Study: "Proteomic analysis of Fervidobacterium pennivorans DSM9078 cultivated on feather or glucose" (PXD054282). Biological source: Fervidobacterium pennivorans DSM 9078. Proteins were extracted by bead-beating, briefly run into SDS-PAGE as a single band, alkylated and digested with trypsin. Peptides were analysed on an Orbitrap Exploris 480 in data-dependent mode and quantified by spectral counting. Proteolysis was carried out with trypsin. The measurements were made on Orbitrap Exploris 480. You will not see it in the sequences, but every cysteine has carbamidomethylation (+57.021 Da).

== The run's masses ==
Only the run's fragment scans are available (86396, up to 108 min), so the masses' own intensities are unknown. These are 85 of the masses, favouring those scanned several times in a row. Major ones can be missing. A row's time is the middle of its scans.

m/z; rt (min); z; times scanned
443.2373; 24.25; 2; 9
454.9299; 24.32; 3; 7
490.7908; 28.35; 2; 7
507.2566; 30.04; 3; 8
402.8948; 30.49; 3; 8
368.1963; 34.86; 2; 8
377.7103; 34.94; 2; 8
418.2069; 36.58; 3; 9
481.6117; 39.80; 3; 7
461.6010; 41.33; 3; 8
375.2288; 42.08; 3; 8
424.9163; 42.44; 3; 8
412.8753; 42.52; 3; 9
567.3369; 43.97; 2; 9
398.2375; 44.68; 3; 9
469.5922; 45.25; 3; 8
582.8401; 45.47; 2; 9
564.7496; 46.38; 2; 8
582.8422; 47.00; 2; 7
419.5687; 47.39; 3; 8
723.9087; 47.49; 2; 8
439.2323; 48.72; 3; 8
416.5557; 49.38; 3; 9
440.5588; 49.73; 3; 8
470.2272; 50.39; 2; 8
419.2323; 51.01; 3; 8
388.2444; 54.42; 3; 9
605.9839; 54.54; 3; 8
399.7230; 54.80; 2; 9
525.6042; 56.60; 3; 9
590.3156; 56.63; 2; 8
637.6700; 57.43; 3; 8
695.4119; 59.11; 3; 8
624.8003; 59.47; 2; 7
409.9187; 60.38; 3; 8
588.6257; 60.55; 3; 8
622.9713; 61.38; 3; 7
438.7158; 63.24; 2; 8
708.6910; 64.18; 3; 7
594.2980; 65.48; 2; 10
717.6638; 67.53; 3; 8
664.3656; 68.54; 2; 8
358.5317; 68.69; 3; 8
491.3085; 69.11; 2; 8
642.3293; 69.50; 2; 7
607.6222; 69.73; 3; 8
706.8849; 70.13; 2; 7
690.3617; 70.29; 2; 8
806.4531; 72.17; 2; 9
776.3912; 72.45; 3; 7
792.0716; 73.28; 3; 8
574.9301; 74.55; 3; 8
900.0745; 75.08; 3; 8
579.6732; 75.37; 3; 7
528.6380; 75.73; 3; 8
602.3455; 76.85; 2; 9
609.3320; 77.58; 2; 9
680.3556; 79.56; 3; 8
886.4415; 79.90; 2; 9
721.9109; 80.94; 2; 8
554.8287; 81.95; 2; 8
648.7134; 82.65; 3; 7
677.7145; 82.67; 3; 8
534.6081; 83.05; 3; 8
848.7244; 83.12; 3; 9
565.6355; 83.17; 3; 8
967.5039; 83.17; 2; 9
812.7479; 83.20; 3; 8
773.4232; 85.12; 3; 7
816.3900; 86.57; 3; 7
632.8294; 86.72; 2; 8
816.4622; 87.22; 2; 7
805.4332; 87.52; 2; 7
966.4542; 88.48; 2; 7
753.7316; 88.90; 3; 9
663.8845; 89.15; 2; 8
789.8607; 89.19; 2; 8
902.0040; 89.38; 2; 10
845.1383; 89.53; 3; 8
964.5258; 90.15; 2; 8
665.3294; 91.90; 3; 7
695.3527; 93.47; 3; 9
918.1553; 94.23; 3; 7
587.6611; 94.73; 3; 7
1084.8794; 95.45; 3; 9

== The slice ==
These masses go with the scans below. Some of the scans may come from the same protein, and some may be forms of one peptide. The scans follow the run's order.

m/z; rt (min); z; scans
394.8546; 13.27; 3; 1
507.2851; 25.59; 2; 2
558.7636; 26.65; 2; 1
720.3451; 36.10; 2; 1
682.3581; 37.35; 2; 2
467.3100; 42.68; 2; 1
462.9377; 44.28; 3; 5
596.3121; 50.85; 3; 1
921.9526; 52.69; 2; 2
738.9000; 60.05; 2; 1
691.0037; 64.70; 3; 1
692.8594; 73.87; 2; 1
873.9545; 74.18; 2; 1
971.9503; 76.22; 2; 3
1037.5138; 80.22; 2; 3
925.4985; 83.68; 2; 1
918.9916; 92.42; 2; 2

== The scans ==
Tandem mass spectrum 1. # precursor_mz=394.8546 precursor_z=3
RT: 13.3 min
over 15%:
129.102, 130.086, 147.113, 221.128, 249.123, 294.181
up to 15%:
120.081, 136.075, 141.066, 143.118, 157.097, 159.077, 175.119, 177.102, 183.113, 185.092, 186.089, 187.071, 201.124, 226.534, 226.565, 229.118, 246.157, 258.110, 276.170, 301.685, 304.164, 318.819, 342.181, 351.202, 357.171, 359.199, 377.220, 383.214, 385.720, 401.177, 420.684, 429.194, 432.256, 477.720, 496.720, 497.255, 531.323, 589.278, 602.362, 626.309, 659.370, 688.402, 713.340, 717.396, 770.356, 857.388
Assigned peaks: 175.119 -> y1 | 201.124 -> a2 | 229.118 -> b2 | 246.157 -> y2 | 318.819 -> y9+++ | 357.171 -> y6++ | 383.214 -> y3 | 420.684 -> y8-NH3++ | 429.194 -> y8++ | 477.720 -> y9++ | 497.255 -> y4 | 626.309 -> y5 | 713.340 -> y6 | 770.356 -> y7 | 857.388 -> y8
Leading candidate: IDPSGSENHAR, probability 90%

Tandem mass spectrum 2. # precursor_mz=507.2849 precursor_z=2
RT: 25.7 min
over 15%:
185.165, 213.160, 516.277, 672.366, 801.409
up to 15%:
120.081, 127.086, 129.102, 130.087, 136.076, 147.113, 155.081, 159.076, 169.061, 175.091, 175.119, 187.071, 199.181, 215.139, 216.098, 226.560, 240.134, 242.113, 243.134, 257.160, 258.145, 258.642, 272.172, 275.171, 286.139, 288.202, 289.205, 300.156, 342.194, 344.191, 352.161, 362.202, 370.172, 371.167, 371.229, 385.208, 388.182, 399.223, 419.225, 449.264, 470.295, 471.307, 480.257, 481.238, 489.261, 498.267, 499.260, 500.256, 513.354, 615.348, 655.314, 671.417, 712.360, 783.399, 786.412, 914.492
Assigned peaks: 127.086 -> int PG-CO | 129.102 -> y1-H2O | 130.087 -> y1-NH3 | 147.113 -> y1 | 155.081 -> int PG | 159.076 -> int EG-CO | 169.061 -> int EG-H2O | 185.165 -> a2 | 187.071 -> int EG | 213.160 -> b2 | 215.139 -> int IE-CO | 216.098 -> int SQ | 242.113 -> int PGS | 243.134 -> int IE | 257.160 -> y2-H2O | 258.145 -> y2-NH3 | 258.642 -> y5++ | 275.171 -> y2 | 286.139 -> int EGV | 300.156 -> int IEG | 344.191 -> y3-H2O | 362.202 -> y3 | 370.172 -> int PGSQ | 371.229 -> a4 | 399.223 -> b4 | 419.225 -> y4 | 498.267 -> y5-H2O | 516.277 -> y5 | 615.348 -> y6 | 672.366 -> y7 | 783.399 -> y8-H2O | 801.409 -> y8 | 914.492 -> y9
Leading candidate: VIEGVPGSQK, probability 99%

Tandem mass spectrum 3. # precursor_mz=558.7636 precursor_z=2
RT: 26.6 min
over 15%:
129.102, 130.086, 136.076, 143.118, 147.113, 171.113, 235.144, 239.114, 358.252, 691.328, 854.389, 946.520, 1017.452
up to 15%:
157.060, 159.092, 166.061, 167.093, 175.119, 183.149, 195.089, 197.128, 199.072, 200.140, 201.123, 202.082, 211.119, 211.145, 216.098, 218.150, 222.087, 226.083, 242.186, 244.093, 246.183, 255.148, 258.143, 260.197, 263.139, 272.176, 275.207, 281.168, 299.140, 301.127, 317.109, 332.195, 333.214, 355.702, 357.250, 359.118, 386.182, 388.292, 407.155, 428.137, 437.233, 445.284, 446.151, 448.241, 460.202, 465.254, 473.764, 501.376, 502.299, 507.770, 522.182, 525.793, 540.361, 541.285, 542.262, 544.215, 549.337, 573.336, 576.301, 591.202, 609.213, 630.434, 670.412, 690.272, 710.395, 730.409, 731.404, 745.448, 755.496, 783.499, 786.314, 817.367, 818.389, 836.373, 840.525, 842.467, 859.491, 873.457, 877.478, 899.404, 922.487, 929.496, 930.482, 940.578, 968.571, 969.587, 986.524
Assigned peaks: 129.102 -> y1-H2O | 130.086 -> y1-NH3 | 136.076 -> Imm-Y | 147.113 -> y1 | 216.098 -> int DQ-CO | 235.144 -> a2 | 244.093 -> int DQ | 246.183 -> y2 | 263.139 -> b2 | 333.214 -> y3 | 359.118 -> int DQD | 407.155 -> int YDQ | 446.151 -> int DQDS | 448.241 -> y4 | 522.182 -> int YDQD | 576.301 -> y5 | 691.328 -> y6 | 836.373 -> y7-H2O | 854.389 -> y7 | 1017.452 -> y8
Leading candidate: VYYDQDSVK, probability 99%

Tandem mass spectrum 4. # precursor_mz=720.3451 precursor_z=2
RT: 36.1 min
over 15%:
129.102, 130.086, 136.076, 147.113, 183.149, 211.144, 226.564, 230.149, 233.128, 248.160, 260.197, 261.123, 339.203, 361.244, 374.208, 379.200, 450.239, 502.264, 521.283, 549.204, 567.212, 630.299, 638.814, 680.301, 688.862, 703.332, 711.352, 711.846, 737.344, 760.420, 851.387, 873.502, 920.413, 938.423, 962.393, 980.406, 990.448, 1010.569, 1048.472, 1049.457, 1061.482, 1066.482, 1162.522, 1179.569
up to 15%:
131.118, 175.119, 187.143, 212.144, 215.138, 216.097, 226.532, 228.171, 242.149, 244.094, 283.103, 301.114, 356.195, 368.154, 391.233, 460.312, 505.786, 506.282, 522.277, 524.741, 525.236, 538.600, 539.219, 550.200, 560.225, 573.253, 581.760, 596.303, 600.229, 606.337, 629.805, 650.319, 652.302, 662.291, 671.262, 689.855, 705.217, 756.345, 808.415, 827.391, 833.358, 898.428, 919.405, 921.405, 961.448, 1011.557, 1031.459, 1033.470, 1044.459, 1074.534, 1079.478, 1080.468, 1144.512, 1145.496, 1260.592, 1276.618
Assigned peaks: 129.102 -> y1-H2O | 130.086 -> y1-NH3 | 136.076 -> Imm-Y | 147.113 -> y1 | 183.149 -> int PL-CO | 211.144 -> int PL | 216.097 -> int QS | 230.149 -> y2-H2O | 233.128 -> a2 | 242.149 -> int LQ | 248.160 -> y2 | 261.123 -> b2 | 339.203 -> int PLQ | 356.195 -> b3-H2O | 374.208 -> b3 | 379.200 -> y3 | 450.239 -> y4 | 502.264 -> b4 | 521.283 -> y5 | 524.741 -> y10-H2O++ | 525.236 -> y10-NH3++ | 629.805 -> y12-H2O++ | 630.299 -> y12-NH3++ | 638.814 -> y12++ | 650.319 -> y6 | 703.332 -> b6 | 737.344 -> y7 | 851.387 -> y8 | 919.405 -> b8 | 920.413 -> y9-H2O | 921.405 -> y9-NH3 | 938.423 -> y9 | 990.448 -> b9 | 1044.459 -> b10-NH3 | 1048.472 -> y10-H2O | 1049.457 -> y10-NH3 | 1061.482 -> b10 | 1066.482 -> y10 | 1162.522 -> y11-NH3 | 1179.569 -> y11 | 1276.618 -> y12
Leading candidate: YPLQSNSEAAMTK, probability 99%

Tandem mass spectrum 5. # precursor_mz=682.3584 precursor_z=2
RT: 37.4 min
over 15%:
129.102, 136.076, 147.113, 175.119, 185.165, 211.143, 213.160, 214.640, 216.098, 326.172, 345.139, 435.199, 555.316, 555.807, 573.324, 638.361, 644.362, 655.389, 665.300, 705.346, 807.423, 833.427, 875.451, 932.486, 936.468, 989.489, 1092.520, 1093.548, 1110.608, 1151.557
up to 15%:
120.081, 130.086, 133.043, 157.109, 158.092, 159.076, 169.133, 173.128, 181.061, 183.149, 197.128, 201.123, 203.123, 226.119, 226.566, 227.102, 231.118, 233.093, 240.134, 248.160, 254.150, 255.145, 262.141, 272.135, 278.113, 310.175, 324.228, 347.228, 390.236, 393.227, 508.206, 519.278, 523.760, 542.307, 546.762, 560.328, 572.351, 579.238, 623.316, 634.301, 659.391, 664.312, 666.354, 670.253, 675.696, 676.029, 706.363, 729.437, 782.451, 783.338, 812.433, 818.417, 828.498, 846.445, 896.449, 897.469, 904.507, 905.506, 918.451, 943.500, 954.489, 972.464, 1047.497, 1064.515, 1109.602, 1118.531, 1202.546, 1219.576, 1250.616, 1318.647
Assigned peaks: 129.102 -> y1-H2O | 130.086 -> y1-NH3 | 136.076 -> Imm-Y | 147.113 -> y1 | 185.165 -> a2 | 213.160 -> b2 | 248.160 -> y2 | 326.172 -> int PEV | 345.139 -> int SQE | 347.228 -> y3 | 508.206 -> int SQEY | 523.760 -> y9-H2O++ | 555.316 -> y5-H2O | 573.324 -> y5 | 644.362 -> y6 | 807.423 -> y7 | 918.451 -> y8-H2O | 936.468 -> y8 | 1047.497 -> y9-NH3 | 1151.557 -> y10 | 1250.616 -> y11
Leading candidate: IVSQEYAPEVTK, probability 99%
Likely co-fragmented peptide: YNKPLIVTENGIADEKDK [z=3] - 262.141 -> y2 | 278.113 -> b2 | 390.236 -> y3 | 519.278 -> y4 | 634.301 -> y5 | 705.346 -> y6 | 828.498 -> b7 | 875.451 -> y8 | 989.489 -> y9 | 1118.531 -> y10 | 1219.576 -> y11 | 1318.647 -> y12

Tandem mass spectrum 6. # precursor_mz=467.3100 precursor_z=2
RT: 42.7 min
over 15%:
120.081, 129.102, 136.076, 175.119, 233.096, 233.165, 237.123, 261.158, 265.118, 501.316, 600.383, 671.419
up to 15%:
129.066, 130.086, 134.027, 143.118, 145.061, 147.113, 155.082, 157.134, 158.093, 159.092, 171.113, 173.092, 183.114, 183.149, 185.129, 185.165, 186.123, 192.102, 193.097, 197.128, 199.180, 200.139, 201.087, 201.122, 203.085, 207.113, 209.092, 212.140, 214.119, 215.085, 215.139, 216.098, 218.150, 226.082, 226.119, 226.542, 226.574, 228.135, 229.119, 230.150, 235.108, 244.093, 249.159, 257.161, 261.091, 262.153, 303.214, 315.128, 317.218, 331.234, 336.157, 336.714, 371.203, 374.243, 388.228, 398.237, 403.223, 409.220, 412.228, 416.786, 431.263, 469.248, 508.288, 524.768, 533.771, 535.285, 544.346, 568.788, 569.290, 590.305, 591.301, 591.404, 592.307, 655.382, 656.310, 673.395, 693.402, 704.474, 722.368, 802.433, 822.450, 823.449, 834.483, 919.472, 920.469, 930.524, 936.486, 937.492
Assigned peaks: 120.081 -> Imm-F | 129.102 -> y1-H2O | 130.086 -> y1-NH3 | 147.113 -> y1 | 200.139 -> y2-H2O | 201.122 -> y2-NH3 | 212.140 -> b2-H2O | 218.150 -> y2 | 230.150 -> b2 | 331.234 -> y3 | 416.786 -> y7++ | 704.474 -> y6
Leading candidate: TKIFLIAK, probability 90%
Likely co-fragmented peptide: FLAENEGKVFSR [z=3] - 175.119 -> y1 | 261.158 -> b2 | 262.153 -> y2 | 409.220 -> y3 | 508.288 -> y4 | 693.402 -> y6 | 822.450 -> y7 | 936.486 -> y8

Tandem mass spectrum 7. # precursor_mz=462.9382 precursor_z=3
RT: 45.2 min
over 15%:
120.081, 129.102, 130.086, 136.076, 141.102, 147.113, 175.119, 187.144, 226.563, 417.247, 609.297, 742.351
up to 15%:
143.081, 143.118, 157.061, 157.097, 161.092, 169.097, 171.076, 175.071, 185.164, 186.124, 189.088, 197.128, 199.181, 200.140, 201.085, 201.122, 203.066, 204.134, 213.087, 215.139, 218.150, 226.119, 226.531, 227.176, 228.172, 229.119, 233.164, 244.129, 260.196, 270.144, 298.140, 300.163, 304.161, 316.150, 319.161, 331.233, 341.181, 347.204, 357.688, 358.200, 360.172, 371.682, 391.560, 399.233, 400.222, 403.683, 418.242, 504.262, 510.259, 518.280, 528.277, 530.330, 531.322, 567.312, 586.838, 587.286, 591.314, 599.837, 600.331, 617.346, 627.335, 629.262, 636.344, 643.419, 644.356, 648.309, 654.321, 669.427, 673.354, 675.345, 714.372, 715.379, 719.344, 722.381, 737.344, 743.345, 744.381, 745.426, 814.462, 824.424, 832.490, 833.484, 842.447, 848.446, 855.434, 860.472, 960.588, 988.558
Assigned peaks: 129.102 -> y1-H2O | 130.086 -> y1-NH3 | 136.076 -> Imm-Y | 147.113 -> y1 | 187.144 -> a2 | 197.128 -> b2-H2O | 200.140 -> y2-H2O | 201.122 -> y2-NH3 | 215.139 -> b2 | 218.150 -> y2 | 226.119 -> int GPA | 331.233 -> y3 | 341.181 -> int PDK | 391.560 -> y11+++ | 586.838 -> y11++ | 669.427 -> y7 | 832.490 -> y8 | 960.588 -> y9
Leading candidate: TIPDKYGPAIIAK, probability 99%
Likely co-fragmented peptide: RIEEFFEKYK [z=3] - 399.233 -> b3 | 528.277 -> b4 | 567.312 -> y4 | 675.345 -> b5

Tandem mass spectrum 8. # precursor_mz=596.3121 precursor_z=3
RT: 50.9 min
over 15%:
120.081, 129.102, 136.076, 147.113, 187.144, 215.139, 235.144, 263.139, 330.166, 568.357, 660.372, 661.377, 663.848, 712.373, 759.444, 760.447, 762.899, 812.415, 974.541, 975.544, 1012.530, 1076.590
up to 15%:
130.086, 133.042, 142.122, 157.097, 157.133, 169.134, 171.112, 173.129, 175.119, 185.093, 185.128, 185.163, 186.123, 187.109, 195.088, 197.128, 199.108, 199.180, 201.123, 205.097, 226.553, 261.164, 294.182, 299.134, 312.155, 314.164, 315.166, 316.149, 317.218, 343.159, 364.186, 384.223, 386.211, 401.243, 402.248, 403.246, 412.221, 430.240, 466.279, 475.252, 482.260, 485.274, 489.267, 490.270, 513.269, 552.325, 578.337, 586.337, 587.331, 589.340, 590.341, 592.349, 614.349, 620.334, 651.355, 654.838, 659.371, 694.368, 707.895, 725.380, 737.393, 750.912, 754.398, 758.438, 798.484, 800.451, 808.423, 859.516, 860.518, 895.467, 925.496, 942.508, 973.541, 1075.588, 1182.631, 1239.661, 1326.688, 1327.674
Assigned peaks: 120.081 -> Imm-F | 129.102 -> y1-H2O | 130.086 -> y1-NH3 | 136.076 -> Imm-Y | 147.113 -> y1 | 235.144 -> a2 | 263.139 -> b2 | 294.182 -> y2 | 299.134 -> int PSGG | 315.166 -> int SGGI | 343.159 -> int TPSG | 364.186 -> b3 | 412.221 -> int PSGGI | 475.252 -> y14+++ | 482.260 -> y4 | 620.334 -> y12++ | 654.838 -> y13-H2O++ | 663.848 -> y13++ | 712.373 -> y14++ | 725.380 -> y6 | 762.899 -> y15++ | 812.415 -> y7 | 925.496 -> y8 | 1012.530 -> y9 | 1182.631 -> y11 | 1239.661 -> y12 | 1326.688 -> y13
Leading candidate: YVTPSGGISLSKDSTFK, probability 99%

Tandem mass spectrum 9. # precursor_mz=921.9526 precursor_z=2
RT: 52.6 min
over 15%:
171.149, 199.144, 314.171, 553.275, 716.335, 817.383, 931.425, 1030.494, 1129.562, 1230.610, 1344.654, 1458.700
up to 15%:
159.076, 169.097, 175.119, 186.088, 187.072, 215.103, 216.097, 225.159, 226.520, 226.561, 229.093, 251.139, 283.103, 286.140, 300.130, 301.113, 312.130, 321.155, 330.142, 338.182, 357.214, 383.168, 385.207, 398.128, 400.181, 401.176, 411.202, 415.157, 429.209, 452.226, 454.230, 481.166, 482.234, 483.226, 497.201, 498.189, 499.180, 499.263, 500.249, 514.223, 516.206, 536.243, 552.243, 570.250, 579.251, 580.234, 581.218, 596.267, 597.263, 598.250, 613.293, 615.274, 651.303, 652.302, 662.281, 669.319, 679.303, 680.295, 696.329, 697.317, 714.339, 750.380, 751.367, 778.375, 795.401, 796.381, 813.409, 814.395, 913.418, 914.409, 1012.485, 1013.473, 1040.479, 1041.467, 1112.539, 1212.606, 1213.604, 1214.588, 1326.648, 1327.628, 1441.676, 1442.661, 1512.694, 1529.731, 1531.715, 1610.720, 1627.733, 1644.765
Assigned peaks: 159.076 -> int DA-CO | 171.149 -> a2 | 175.119 -> y1 | 186.088 -> int AN | 187.072 -> int DA | 199.144 -> b2 | 215.103 -> int VD | 216.097 -> int NT | 229.093 -> int NN | 286.140 -> int VDA | 300.130 -> int ANN | 301.113 -> int DAN | 312.130 -> int NNT-H2O | 314.171 -> b3 | 321.155 -> y2-NH3 | 330.142 -> int NNT | 338.182 -> y2 | 357.214 -> a4 | 385.207 -> b4 | 400.181 -> int VDAN | 401.176 -> int ANNT | 415.157 -> int DANN | 429.209 -> int NNTV | 452.226 -> y3 | 536.243 -> y4-NH3 | 553.275 -> y4 | 596.267 -> b6-NH3 | 613.293 -> b6 | 696.329 -> b7-H2O | 697.317 -> b7-NH3 | 714.339 -> b7 | 716.335 -> y5 | 795.401 -> b8-H2O | 796.381 -> b8-NH3 | 813.409 -> b8 | 817.383 -> y6 | 913.418 -> y7-H2O | 931.425 -> y7 | 1012.485 -> y8-H2O | 1013.473 -> y8-NH3 | 1030.494 -> y8 | 1112.539 -> y9-NH3 | 1129.562 -> y9 | 1212.606 -> y10-H2O | 1213.604 -> y10-H2O iso1 | 1230.610 -> y10 | 1326.648 -> y11-H2O | 1327.628 -> y11-NH3 | 1344.654 -> y11 | 1441.676 -> y12-NH3 | 1458.700 -> y12 | 1512.694 -> y13-NH3 | 1529.731 -> y13 | 1627.733 -> y14-NH3 | 1644.765 -> y14
Leading candidate: VVDANNTVVNTYTNYR, probability 99%

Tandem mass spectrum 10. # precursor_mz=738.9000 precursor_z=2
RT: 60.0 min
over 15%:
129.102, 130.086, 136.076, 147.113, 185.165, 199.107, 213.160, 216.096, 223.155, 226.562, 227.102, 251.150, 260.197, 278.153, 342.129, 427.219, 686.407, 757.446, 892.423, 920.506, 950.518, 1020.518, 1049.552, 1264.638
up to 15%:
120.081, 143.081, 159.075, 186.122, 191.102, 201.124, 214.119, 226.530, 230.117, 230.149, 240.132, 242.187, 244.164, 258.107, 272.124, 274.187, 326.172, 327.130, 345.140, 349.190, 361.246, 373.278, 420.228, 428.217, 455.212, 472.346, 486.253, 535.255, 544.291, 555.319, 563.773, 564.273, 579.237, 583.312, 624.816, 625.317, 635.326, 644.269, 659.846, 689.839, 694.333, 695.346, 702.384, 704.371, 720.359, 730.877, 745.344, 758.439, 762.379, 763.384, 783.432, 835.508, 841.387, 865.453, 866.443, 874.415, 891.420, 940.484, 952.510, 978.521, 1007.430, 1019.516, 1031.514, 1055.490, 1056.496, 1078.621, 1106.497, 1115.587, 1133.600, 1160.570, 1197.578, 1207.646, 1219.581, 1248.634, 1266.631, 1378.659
Relative to scan 5, the neutral mass is about 113.08 Da heavier. The peaks in common include scan 5's b2. Shifted by that mass: scan 5's y1 to 260.197 (y2 here), y2 to 361.246 (y3 here), y5 to 686.407 (y6 here), y6 to 757.446 (y7 here), y7 to 920.506 (y8 here).
Assigned peaks: 136.076 -> Imm-Y | 185.165 -> a2 | 213.160 -> b2 | 242.187 -> y2-H2O | 260.197 -> y2 | 326.172 -> int PEV | 327.130 -> int SQE-H2O | 345.140 -> int SQE | 361.246 -> y3 | 427.219 -> int PEVT | 686.407 -> y6 | 720.359 -> b6 | 757.446 -> y7 | 920.506 -> y8 | 1049.552 -> y9 | 1160.570 -> y10-NH3 | 1264.638 -> y11
Leading candidate: IVSQEYAPEVTKL, probability 99%

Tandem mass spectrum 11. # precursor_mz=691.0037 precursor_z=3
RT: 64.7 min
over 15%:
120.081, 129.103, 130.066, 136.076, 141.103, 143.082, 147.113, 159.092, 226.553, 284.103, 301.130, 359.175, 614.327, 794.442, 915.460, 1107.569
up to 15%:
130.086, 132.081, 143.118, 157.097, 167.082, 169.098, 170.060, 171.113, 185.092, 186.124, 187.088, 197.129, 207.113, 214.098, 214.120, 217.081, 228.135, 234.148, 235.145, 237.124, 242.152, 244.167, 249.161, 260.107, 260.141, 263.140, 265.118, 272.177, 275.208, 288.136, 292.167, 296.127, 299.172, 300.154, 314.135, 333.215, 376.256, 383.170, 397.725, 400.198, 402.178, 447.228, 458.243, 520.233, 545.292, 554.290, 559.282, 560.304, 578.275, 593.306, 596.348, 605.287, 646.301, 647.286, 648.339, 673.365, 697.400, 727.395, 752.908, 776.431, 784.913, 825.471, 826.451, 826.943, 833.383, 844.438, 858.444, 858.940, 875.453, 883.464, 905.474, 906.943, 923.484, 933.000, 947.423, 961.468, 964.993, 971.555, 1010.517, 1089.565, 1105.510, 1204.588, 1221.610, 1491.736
Assigned peaks: 129.103 -> y1-H2O | 130.086 -> y1-NH3 | 136.076 -> Imm-Y | 147.113 -> y1 | 157.097 -> int PS-CO | 159.092 -> Imm-W | 167.082 -> int PS-H2O | 185.092 -> int PS | 186.124 -> int NV-CO | 214.120 -> int NV | 217.081 -> int SE | 235.145 -> int VY-CO | 237.124 -> int YT-CO | 260.141 -> int TW-CO | 263.140 -> int VY | 265.118 -> int YT | 275.208 -> y2 | 284.103 -> b2-NH3 | 288.136 -> int TW | 296.127 -> int PSE-H2O | 301.130 -> b2 | 314.135 -> int PSE | 376.256 -> y3 | 383.170 -> b3-NH3 | 397.725 -> y7++ | 400.198 -> b3 | 402.178 -> int TWN | 554.290 -> y10++ | 646.301 -> b5-H2O | 647.286 -> b5-NH3 | 648.339 -> int PTGYTK | 776.431 -> y7-H2O | 794.442 -> y7 | 905.474 -> y8-H2O | 923.484 -> y8 | 1010.517 -> y9 | 1089.565 -> y10-H2O | 1107.569 -> y10 | 1204.588 -> y11-NH3 | 1221.610 -> y11
Leading candidate: WNVYTWNPSEPTGYTKK, probability 99%

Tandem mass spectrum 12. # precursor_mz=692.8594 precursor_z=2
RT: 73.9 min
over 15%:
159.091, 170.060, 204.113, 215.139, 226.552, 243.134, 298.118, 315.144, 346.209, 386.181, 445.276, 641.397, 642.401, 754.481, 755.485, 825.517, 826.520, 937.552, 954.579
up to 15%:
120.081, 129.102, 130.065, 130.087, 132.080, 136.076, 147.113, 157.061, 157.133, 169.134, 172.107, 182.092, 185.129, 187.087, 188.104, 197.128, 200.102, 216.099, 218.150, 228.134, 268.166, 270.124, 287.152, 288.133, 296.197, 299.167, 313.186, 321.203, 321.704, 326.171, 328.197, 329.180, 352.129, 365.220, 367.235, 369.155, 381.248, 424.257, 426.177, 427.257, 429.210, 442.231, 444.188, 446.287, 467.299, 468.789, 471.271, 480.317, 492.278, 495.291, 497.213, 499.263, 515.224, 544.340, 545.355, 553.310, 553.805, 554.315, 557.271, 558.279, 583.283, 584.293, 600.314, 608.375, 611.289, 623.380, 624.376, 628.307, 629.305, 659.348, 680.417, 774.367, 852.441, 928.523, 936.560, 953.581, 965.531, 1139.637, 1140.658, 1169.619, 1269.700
Assigned peaks: none
Leading candidate: no reliable match

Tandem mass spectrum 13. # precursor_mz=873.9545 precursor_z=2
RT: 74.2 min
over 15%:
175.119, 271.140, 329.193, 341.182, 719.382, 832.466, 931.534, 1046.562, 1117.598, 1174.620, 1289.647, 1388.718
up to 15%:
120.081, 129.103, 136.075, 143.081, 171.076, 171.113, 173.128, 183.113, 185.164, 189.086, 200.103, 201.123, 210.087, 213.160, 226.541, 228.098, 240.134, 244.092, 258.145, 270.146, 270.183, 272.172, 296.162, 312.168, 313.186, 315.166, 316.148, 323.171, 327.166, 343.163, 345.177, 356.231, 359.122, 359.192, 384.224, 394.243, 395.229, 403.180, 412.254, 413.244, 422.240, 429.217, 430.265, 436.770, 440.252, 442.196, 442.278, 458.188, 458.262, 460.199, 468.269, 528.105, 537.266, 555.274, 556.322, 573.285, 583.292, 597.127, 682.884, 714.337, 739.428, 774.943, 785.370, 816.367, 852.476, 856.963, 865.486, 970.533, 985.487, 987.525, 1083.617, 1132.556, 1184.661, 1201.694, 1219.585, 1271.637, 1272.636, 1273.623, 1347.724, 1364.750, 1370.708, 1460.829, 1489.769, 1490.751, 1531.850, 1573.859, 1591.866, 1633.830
Assigned peaks: 136.075 -> Imm-Y | 171.076 -> int ST-H2O | 171.113 -> b2 | 173.128 -> int TV-CO | 175.119 -> y1 | 183.113 -> int TV-H2O | 185.164 -> int VI-CO | 189.086 -> int ST | 201.123 -> int TV | 213.160 -> int VI | 240.134 -> b3-H2O | 244.092 -> int DGA | 258.145 -> b3 | 272.172 -> y2 | 312.168 -> y3-NH3 | 316.148 -> int TVD | 329.193 -> y3 | 341.182 -> b4-H2O | 343.163 -> int VDGA | 345.177 -> int GSTV | 359.122 -> int DGAD | 359.192 -> b4 | 403.180 -> int STVD | 430.265 -> a5 | 440.252 -> b5-H2O | 442.278 -> y4 | 458.262 -> b5 | 555.274 -> b6-H2O | 556.322 -> y5 | 573.285 -> b6 | 719.382 -> y6 | 816.367 -> b9 | 832.466 -> y7 | 931.534 -> y8 | 1046.562 -> y9 | 1117.598 -> y10 | 1174.620 -> y11 | 1271.637 -> y12-H2O | 1272.636 -> y12-H2O iso1 | 1289.647 -> y12 | 1370.708 -> y13-H2O | 1388.718 -> y13 | 1489.769 -> y14 | 1633.830 -> y16
Leading candidate: LGSTVDGADVIYNIGPR, probability 99%

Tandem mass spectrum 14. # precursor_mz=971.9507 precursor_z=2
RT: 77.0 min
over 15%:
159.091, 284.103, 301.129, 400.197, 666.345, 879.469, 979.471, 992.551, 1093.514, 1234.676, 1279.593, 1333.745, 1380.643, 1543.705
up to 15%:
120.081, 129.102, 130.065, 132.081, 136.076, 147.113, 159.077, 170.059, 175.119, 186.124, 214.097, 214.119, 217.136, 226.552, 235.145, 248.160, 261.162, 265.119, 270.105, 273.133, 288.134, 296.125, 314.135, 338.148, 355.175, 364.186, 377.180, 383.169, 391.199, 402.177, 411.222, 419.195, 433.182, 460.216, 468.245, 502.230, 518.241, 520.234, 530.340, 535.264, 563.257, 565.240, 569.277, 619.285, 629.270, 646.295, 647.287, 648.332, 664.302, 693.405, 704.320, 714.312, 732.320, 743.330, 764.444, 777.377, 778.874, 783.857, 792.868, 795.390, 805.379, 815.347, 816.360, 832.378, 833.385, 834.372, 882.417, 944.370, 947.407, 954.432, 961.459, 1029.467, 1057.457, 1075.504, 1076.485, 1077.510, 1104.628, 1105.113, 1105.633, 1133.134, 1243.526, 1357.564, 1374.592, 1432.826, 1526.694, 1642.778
Compared with scan 11, the neutral mass is about 128.10 Da lighter. The peaks in common include scan 11's b2, b3 and y1. Moved by the same mass: that scan's y3 to 248.160 (y2 here), y7 to 666.345 (y6 here), y8 to 795.390 (y7 here), y9 to 882.417 (y8 here), y10 to 979.471 (y9 here).
Assigned peaks: 129.102 -> y1-H2O | 136.076 -> Imm-Y | 147.113 -> y1 | 159.077 -> int TG | 159.091 -> Imm-W | 186.124 -> int NV-CO | 214.119 -> int NV | 248.160 -> y2 | 265.119 -> int YT | 273.133 -> a2 | 284.103 -> b2-NH3 | 288.134 -> int TW | 296.125 -> int PSE-H2O | 301.129 -> b2 | 314.135 -> int PSE | 364.186 -> int VYT | 377.180 -> int NVY | 383.169 -> b3-NH3 | 400.197 -> b3 | 402.177 -> int TWN | 411.222 -> y3 | 419.195 -> int PTGY | 468.245 -> y4 | 535.264 -> a4 | 563.257 -> b4 | 565.240 -> int YTWN | 646.295 -> b5-H2O | 647.287 -> b5-NH3 | 648.332 -> y6-H2O | 664.302 -> b5 | 666.345 -> y6 | 777.377 -> y7-H2O | 795.390 -> y7 | 832.378 -> b6-H2O | 882.417 -> y8 | 947.407 -> b7-NH3 | 961.459 -> y9-H2O | 979.471 -> y9 | 1075.504 -> y10-H2O | 1076.485 -> y10-NH3 | 1093.514 -> y10 | 1279.593 -> y11 | 1380.643 -> y12 | 1543.705 -> y13 | 1642.778 -> y14
Leading candidate: WNVYTWNPSEPTGYTK, probability 99%

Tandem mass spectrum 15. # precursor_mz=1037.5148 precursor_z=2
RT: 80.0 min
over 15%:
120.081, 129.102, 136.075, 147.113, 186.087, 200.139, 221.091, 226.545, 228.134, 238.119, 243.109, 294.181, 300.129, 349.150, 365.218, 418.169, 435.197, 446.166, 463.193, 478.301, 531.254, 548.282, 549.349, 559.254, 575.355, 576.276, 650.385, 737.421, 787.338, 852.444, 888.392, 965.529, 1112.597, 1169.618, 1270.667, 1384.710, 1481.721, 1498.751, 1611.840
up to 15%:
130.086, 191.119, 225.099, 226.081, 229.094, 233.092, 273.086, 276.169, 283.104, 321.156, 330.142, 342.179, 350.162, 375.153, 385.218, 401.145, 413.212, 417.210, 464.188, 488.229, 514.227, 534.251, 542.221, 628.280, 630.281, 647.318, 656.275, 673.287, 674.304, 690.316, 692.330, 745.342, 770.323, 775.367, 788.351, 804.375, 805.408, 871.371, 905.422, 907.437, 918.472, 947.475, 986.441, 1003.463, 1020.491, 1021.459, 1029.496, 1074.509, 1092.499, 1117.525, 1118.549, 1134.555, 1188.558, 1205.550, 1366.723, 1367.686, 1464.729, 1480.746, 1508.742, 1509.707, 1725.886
Assigned peaks: 120.081 -> Imm-F | 129.102 -> y1-H2O | 130.086 -> y1-NH3 | 136.075 -> Imm-Y | 147.113 -> y1 | 186.087 -> int GQ | 200.139 -> int NI-CO | 221.091 -> b2 | 228.134 -> int NI | 229.094 -> int NN | 243.109 -> int QN | 276.169 -> y2-H2O | 294.181 -> y2 | 300.129 -> int GQN | 321.156 -> a3 | 330.142 -> int NNT | 342.179 -> int NIN | 349.150 -> b3 | 365.218 -> y3 | 375.153 -> int DSTA | 413.212 -> int GQNI | 435.197 -> a4 | 446.166 -> b4-NH3 | 463.193 -> b4 | 478.301 -> y4 | 548.282 -> a5 | 559.254 -> b5-NH3 | 576.276 -> b5 | 650.385 -> y6 | 673.287 -> b6-NH3 | 690.316 -> b6 | 737.421 -> y7 | 787.338 -> b7-NH3 | 852.444 -> y8 | 918.472 -> y17-H2O++ | 947.475 -> y18-NH3++ | 965.529 -> y9 | 1112.597 -> y10 | 1169.618 -> y11 | 1205.550 -> b11-NH3 | 1270.667 -> y12 | 1367.686 -> y13-NH3 | 1384.710 -> y13 | 1480.746 -> y14-H2O | 1481.721 -> y14-NH3 | 1498.751 -> y14 | 1611.840 -> y15 | 1725.886 -> y16
Leading candidate: YGQNINNTGFIDSTAIAFK, probability 99%

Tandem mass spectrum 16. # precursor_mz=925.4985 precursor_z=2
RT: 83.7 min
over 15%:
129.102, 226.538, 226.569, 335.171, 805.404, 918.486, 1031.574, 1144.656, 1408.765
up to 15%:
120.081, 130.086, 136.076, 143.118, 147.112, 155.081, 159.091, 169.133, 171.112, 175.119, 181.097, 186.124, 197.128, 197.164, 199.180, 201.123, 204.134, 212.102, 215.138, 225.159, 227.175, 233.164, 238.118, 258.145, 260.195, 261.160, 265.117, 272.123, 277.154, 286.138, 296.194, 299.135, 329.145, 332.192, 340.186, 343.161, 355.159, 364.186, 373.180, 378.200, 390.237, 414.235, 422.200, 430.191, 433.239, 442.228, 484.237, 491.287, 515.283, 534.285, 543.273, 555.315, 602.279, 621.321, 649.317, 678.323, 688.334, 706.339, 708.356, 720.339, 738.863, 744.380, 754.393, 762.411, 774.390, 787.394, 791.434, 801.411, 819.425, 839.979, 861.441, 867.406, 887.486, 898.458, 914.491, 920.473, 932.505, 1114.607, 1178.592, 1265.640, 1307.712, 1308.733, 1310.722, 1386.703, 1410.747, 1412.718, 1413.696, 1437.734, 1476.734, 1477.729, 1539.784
Assigned peaks: 129.102 -> y1-H2O | 130.086 -> y1-NH3 | 136.076 -> Imm-Y | 143.118 -> a2 | 147.112 -> y1 | 171.112 -> b2 | 186.124 -> y2-H2O | 199.180 -> int LI-CO | 201.123 -> int VT | 204.134 -> y2 | 227.175 -> int LI | 258.145 -> a3 | 265.117 -> int TY | 272.123 -> int DGV | 277.154 -> int YL | 286.138 -> b3 | 332.192 -> y4 | 343.161 -> b4 | 364.186 -> int VTY | 378.200 -> int TYL | 390.237 -> int YLI | 414.235 -> a5 | 433.239 -> y5 | 442.228 -> b5 | 491.287 -> int TYLI | 515.283 -> a6 | 534.285 -> y6 | 543.273 -> b6 | 621.321 -> y7 | 688.334 -> b7-H2O | 706.339 -> b7 | 708.356 -> y8 | 787.394 -> y9-H2O | 801.411 -> b8-H2O | 805.404 -> y9 | 819.425 -> b8 | 914.491 -> b9-H2O | 918.486 -> y10 | 932.505 -> b9 | 1031.574 -> y11 | 1144.656 -> y12 | 1307.712 -> y13 | 1408.765 -> y14
Leading candidate: GIDGVTYLIIPSSTTGAGK, probability 99%

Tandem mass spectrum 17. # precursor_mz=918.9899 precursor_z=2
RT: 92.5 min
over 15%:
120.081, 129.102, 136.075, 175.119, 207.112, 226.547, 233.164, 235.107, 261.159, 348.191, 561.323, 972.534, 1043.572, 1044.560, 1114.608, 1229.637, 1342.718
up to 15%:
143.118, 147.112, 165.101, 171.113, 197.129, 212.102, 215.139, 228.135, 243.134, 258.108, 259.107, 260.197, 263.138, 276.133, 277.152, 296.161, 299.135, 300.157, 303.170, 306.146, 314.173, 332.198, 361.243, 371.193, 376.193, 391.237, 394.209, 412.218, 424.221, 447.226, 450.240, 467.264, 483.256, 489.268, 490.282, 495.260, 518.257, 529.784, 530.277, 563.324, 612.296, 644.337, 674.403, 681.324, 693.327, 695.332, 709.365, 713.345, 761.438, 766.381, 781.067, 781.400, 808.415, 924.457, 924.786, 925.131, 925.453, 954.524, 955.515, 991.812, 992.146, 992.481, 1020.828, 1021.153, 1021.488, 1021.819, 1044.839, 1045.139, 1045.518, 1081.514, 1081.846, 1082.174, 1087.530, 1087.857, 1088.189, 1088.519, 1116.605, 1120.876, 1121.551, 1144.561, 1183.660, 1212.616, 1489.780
Assigned peaks: 120.081 -> Imm-F | 129.102 -> y1-H2O | 136.075 -> Imm-Y | 147.112 -> y1 | 197.129 -> int TI-H2O | 207.112 -> a2 | 212.102 -> int PN | 215.139 -> int TI | 233.164 -> int LF-CO | 235.107 -> b2 | 258.108 -> int DAA | 260.197 -> y2 | 261.159 -> int LF | 277.152 -> int YL | 299.135 -> int PNS | 300.157 -> int LDA | 348.191 -> b3 | 361.243 -> y3 | 371.193 -> int LDAA | 412.218 -> int PNSI | 424.221 -> int YLF | 447.226 -> int FLDA | 467.264 -> a4 | 483.256 -> int PNSIA | 489.268 -> int LFLD | 490.282 -> y4 | 495.260 -> b4 | 561.323 -> y5 | 612.296 -> int PNSIAE | 674.403 -> y6 | 761.438 -> y7 | 954.524 -> y9-H2O | 955.515 -> y9-NH3 | 972.534 -> y9 | 1043.572 -> y10 | 1114.608 -> y11 | 1212.616 -> y12-NH3 | 1229.637 -> y12 | 1342.718 -> y13 | 1489.780 -> y14
Leading candidate: AYLFLDAAPNSIAETIK, probability 99%

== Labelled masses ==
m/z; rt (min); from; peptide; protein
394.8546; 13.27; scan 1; IDPSGSENHAR; Uncharacterized protein (H9U9J2)
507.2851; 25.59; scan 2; VIEGVPGSQK; Uncharacterized protein (H9U9J2)
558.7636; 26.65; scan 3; VYYDQDSVK; Uncharacterized protein (H9U9J2)
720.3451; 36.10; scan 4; YPLQSNSEAAMTK; Uncharacterized protein (H9U9J2)
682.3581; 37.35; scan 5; IVSQEYAPEVTK; Uncharacterized protein (H9U9J2)
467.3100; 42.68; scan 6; TKIFLIAK; Uncharacterized protein (H9U9J2)
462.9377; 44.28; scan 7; TIPDKYGPAIIAK; Uncharacterized protein (H9U9J2)
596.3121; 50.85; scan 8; YVTPSGGISLSKDSTFK; Uncharacterized protein (H9U9J2)
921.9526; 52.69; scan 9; VVDANNTVVNTYTNYR; Uncharacterized protein (H9U9J2)
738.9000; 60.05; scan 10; IVSQEYAPEVTKL; Uncharacterized protein (H9U9J2)
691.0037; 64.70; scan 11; WNVYTWNPSEPTGYTKK; Uncharacterized protein (H9U9J2)
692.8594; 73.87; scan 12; unknown; -
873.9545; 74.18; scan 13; LGSTVDGADVIYNIGPR; Uncharacterized protein (H9U9J2)
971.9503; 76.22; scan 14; WNVYTWNPSEPTGYTK; Uncharacterized protein (H9U9J2)
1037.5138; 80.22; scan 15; YGQNINNTGFIDSTAIAFK; Uncharacterized protein (H9U9J2)
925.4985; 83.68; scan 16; GIDGVTYLIIPSSTTGAGK; Uncharacterized protein (H9U9J2)
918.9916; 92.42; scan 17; AYLFLDAAPNSIAETIK; Uncharacterized protein (H9U9J2)

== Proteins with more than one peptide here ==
- Scans 1, 2, 3, 4, 5, 6, 7, 8, 9, 10, 11, 13, 14, 15, 16 and 17: 16 peptides of Uncharacterized protein (Ferpe_0022, H9U9J2). These scans cover residues 40-52, 250-260, 315-333, 405-431, 458-473, 482-491, 509-525, 572-584, 620-645, 679-695, 707-719 and 828-844 of its 892 residues.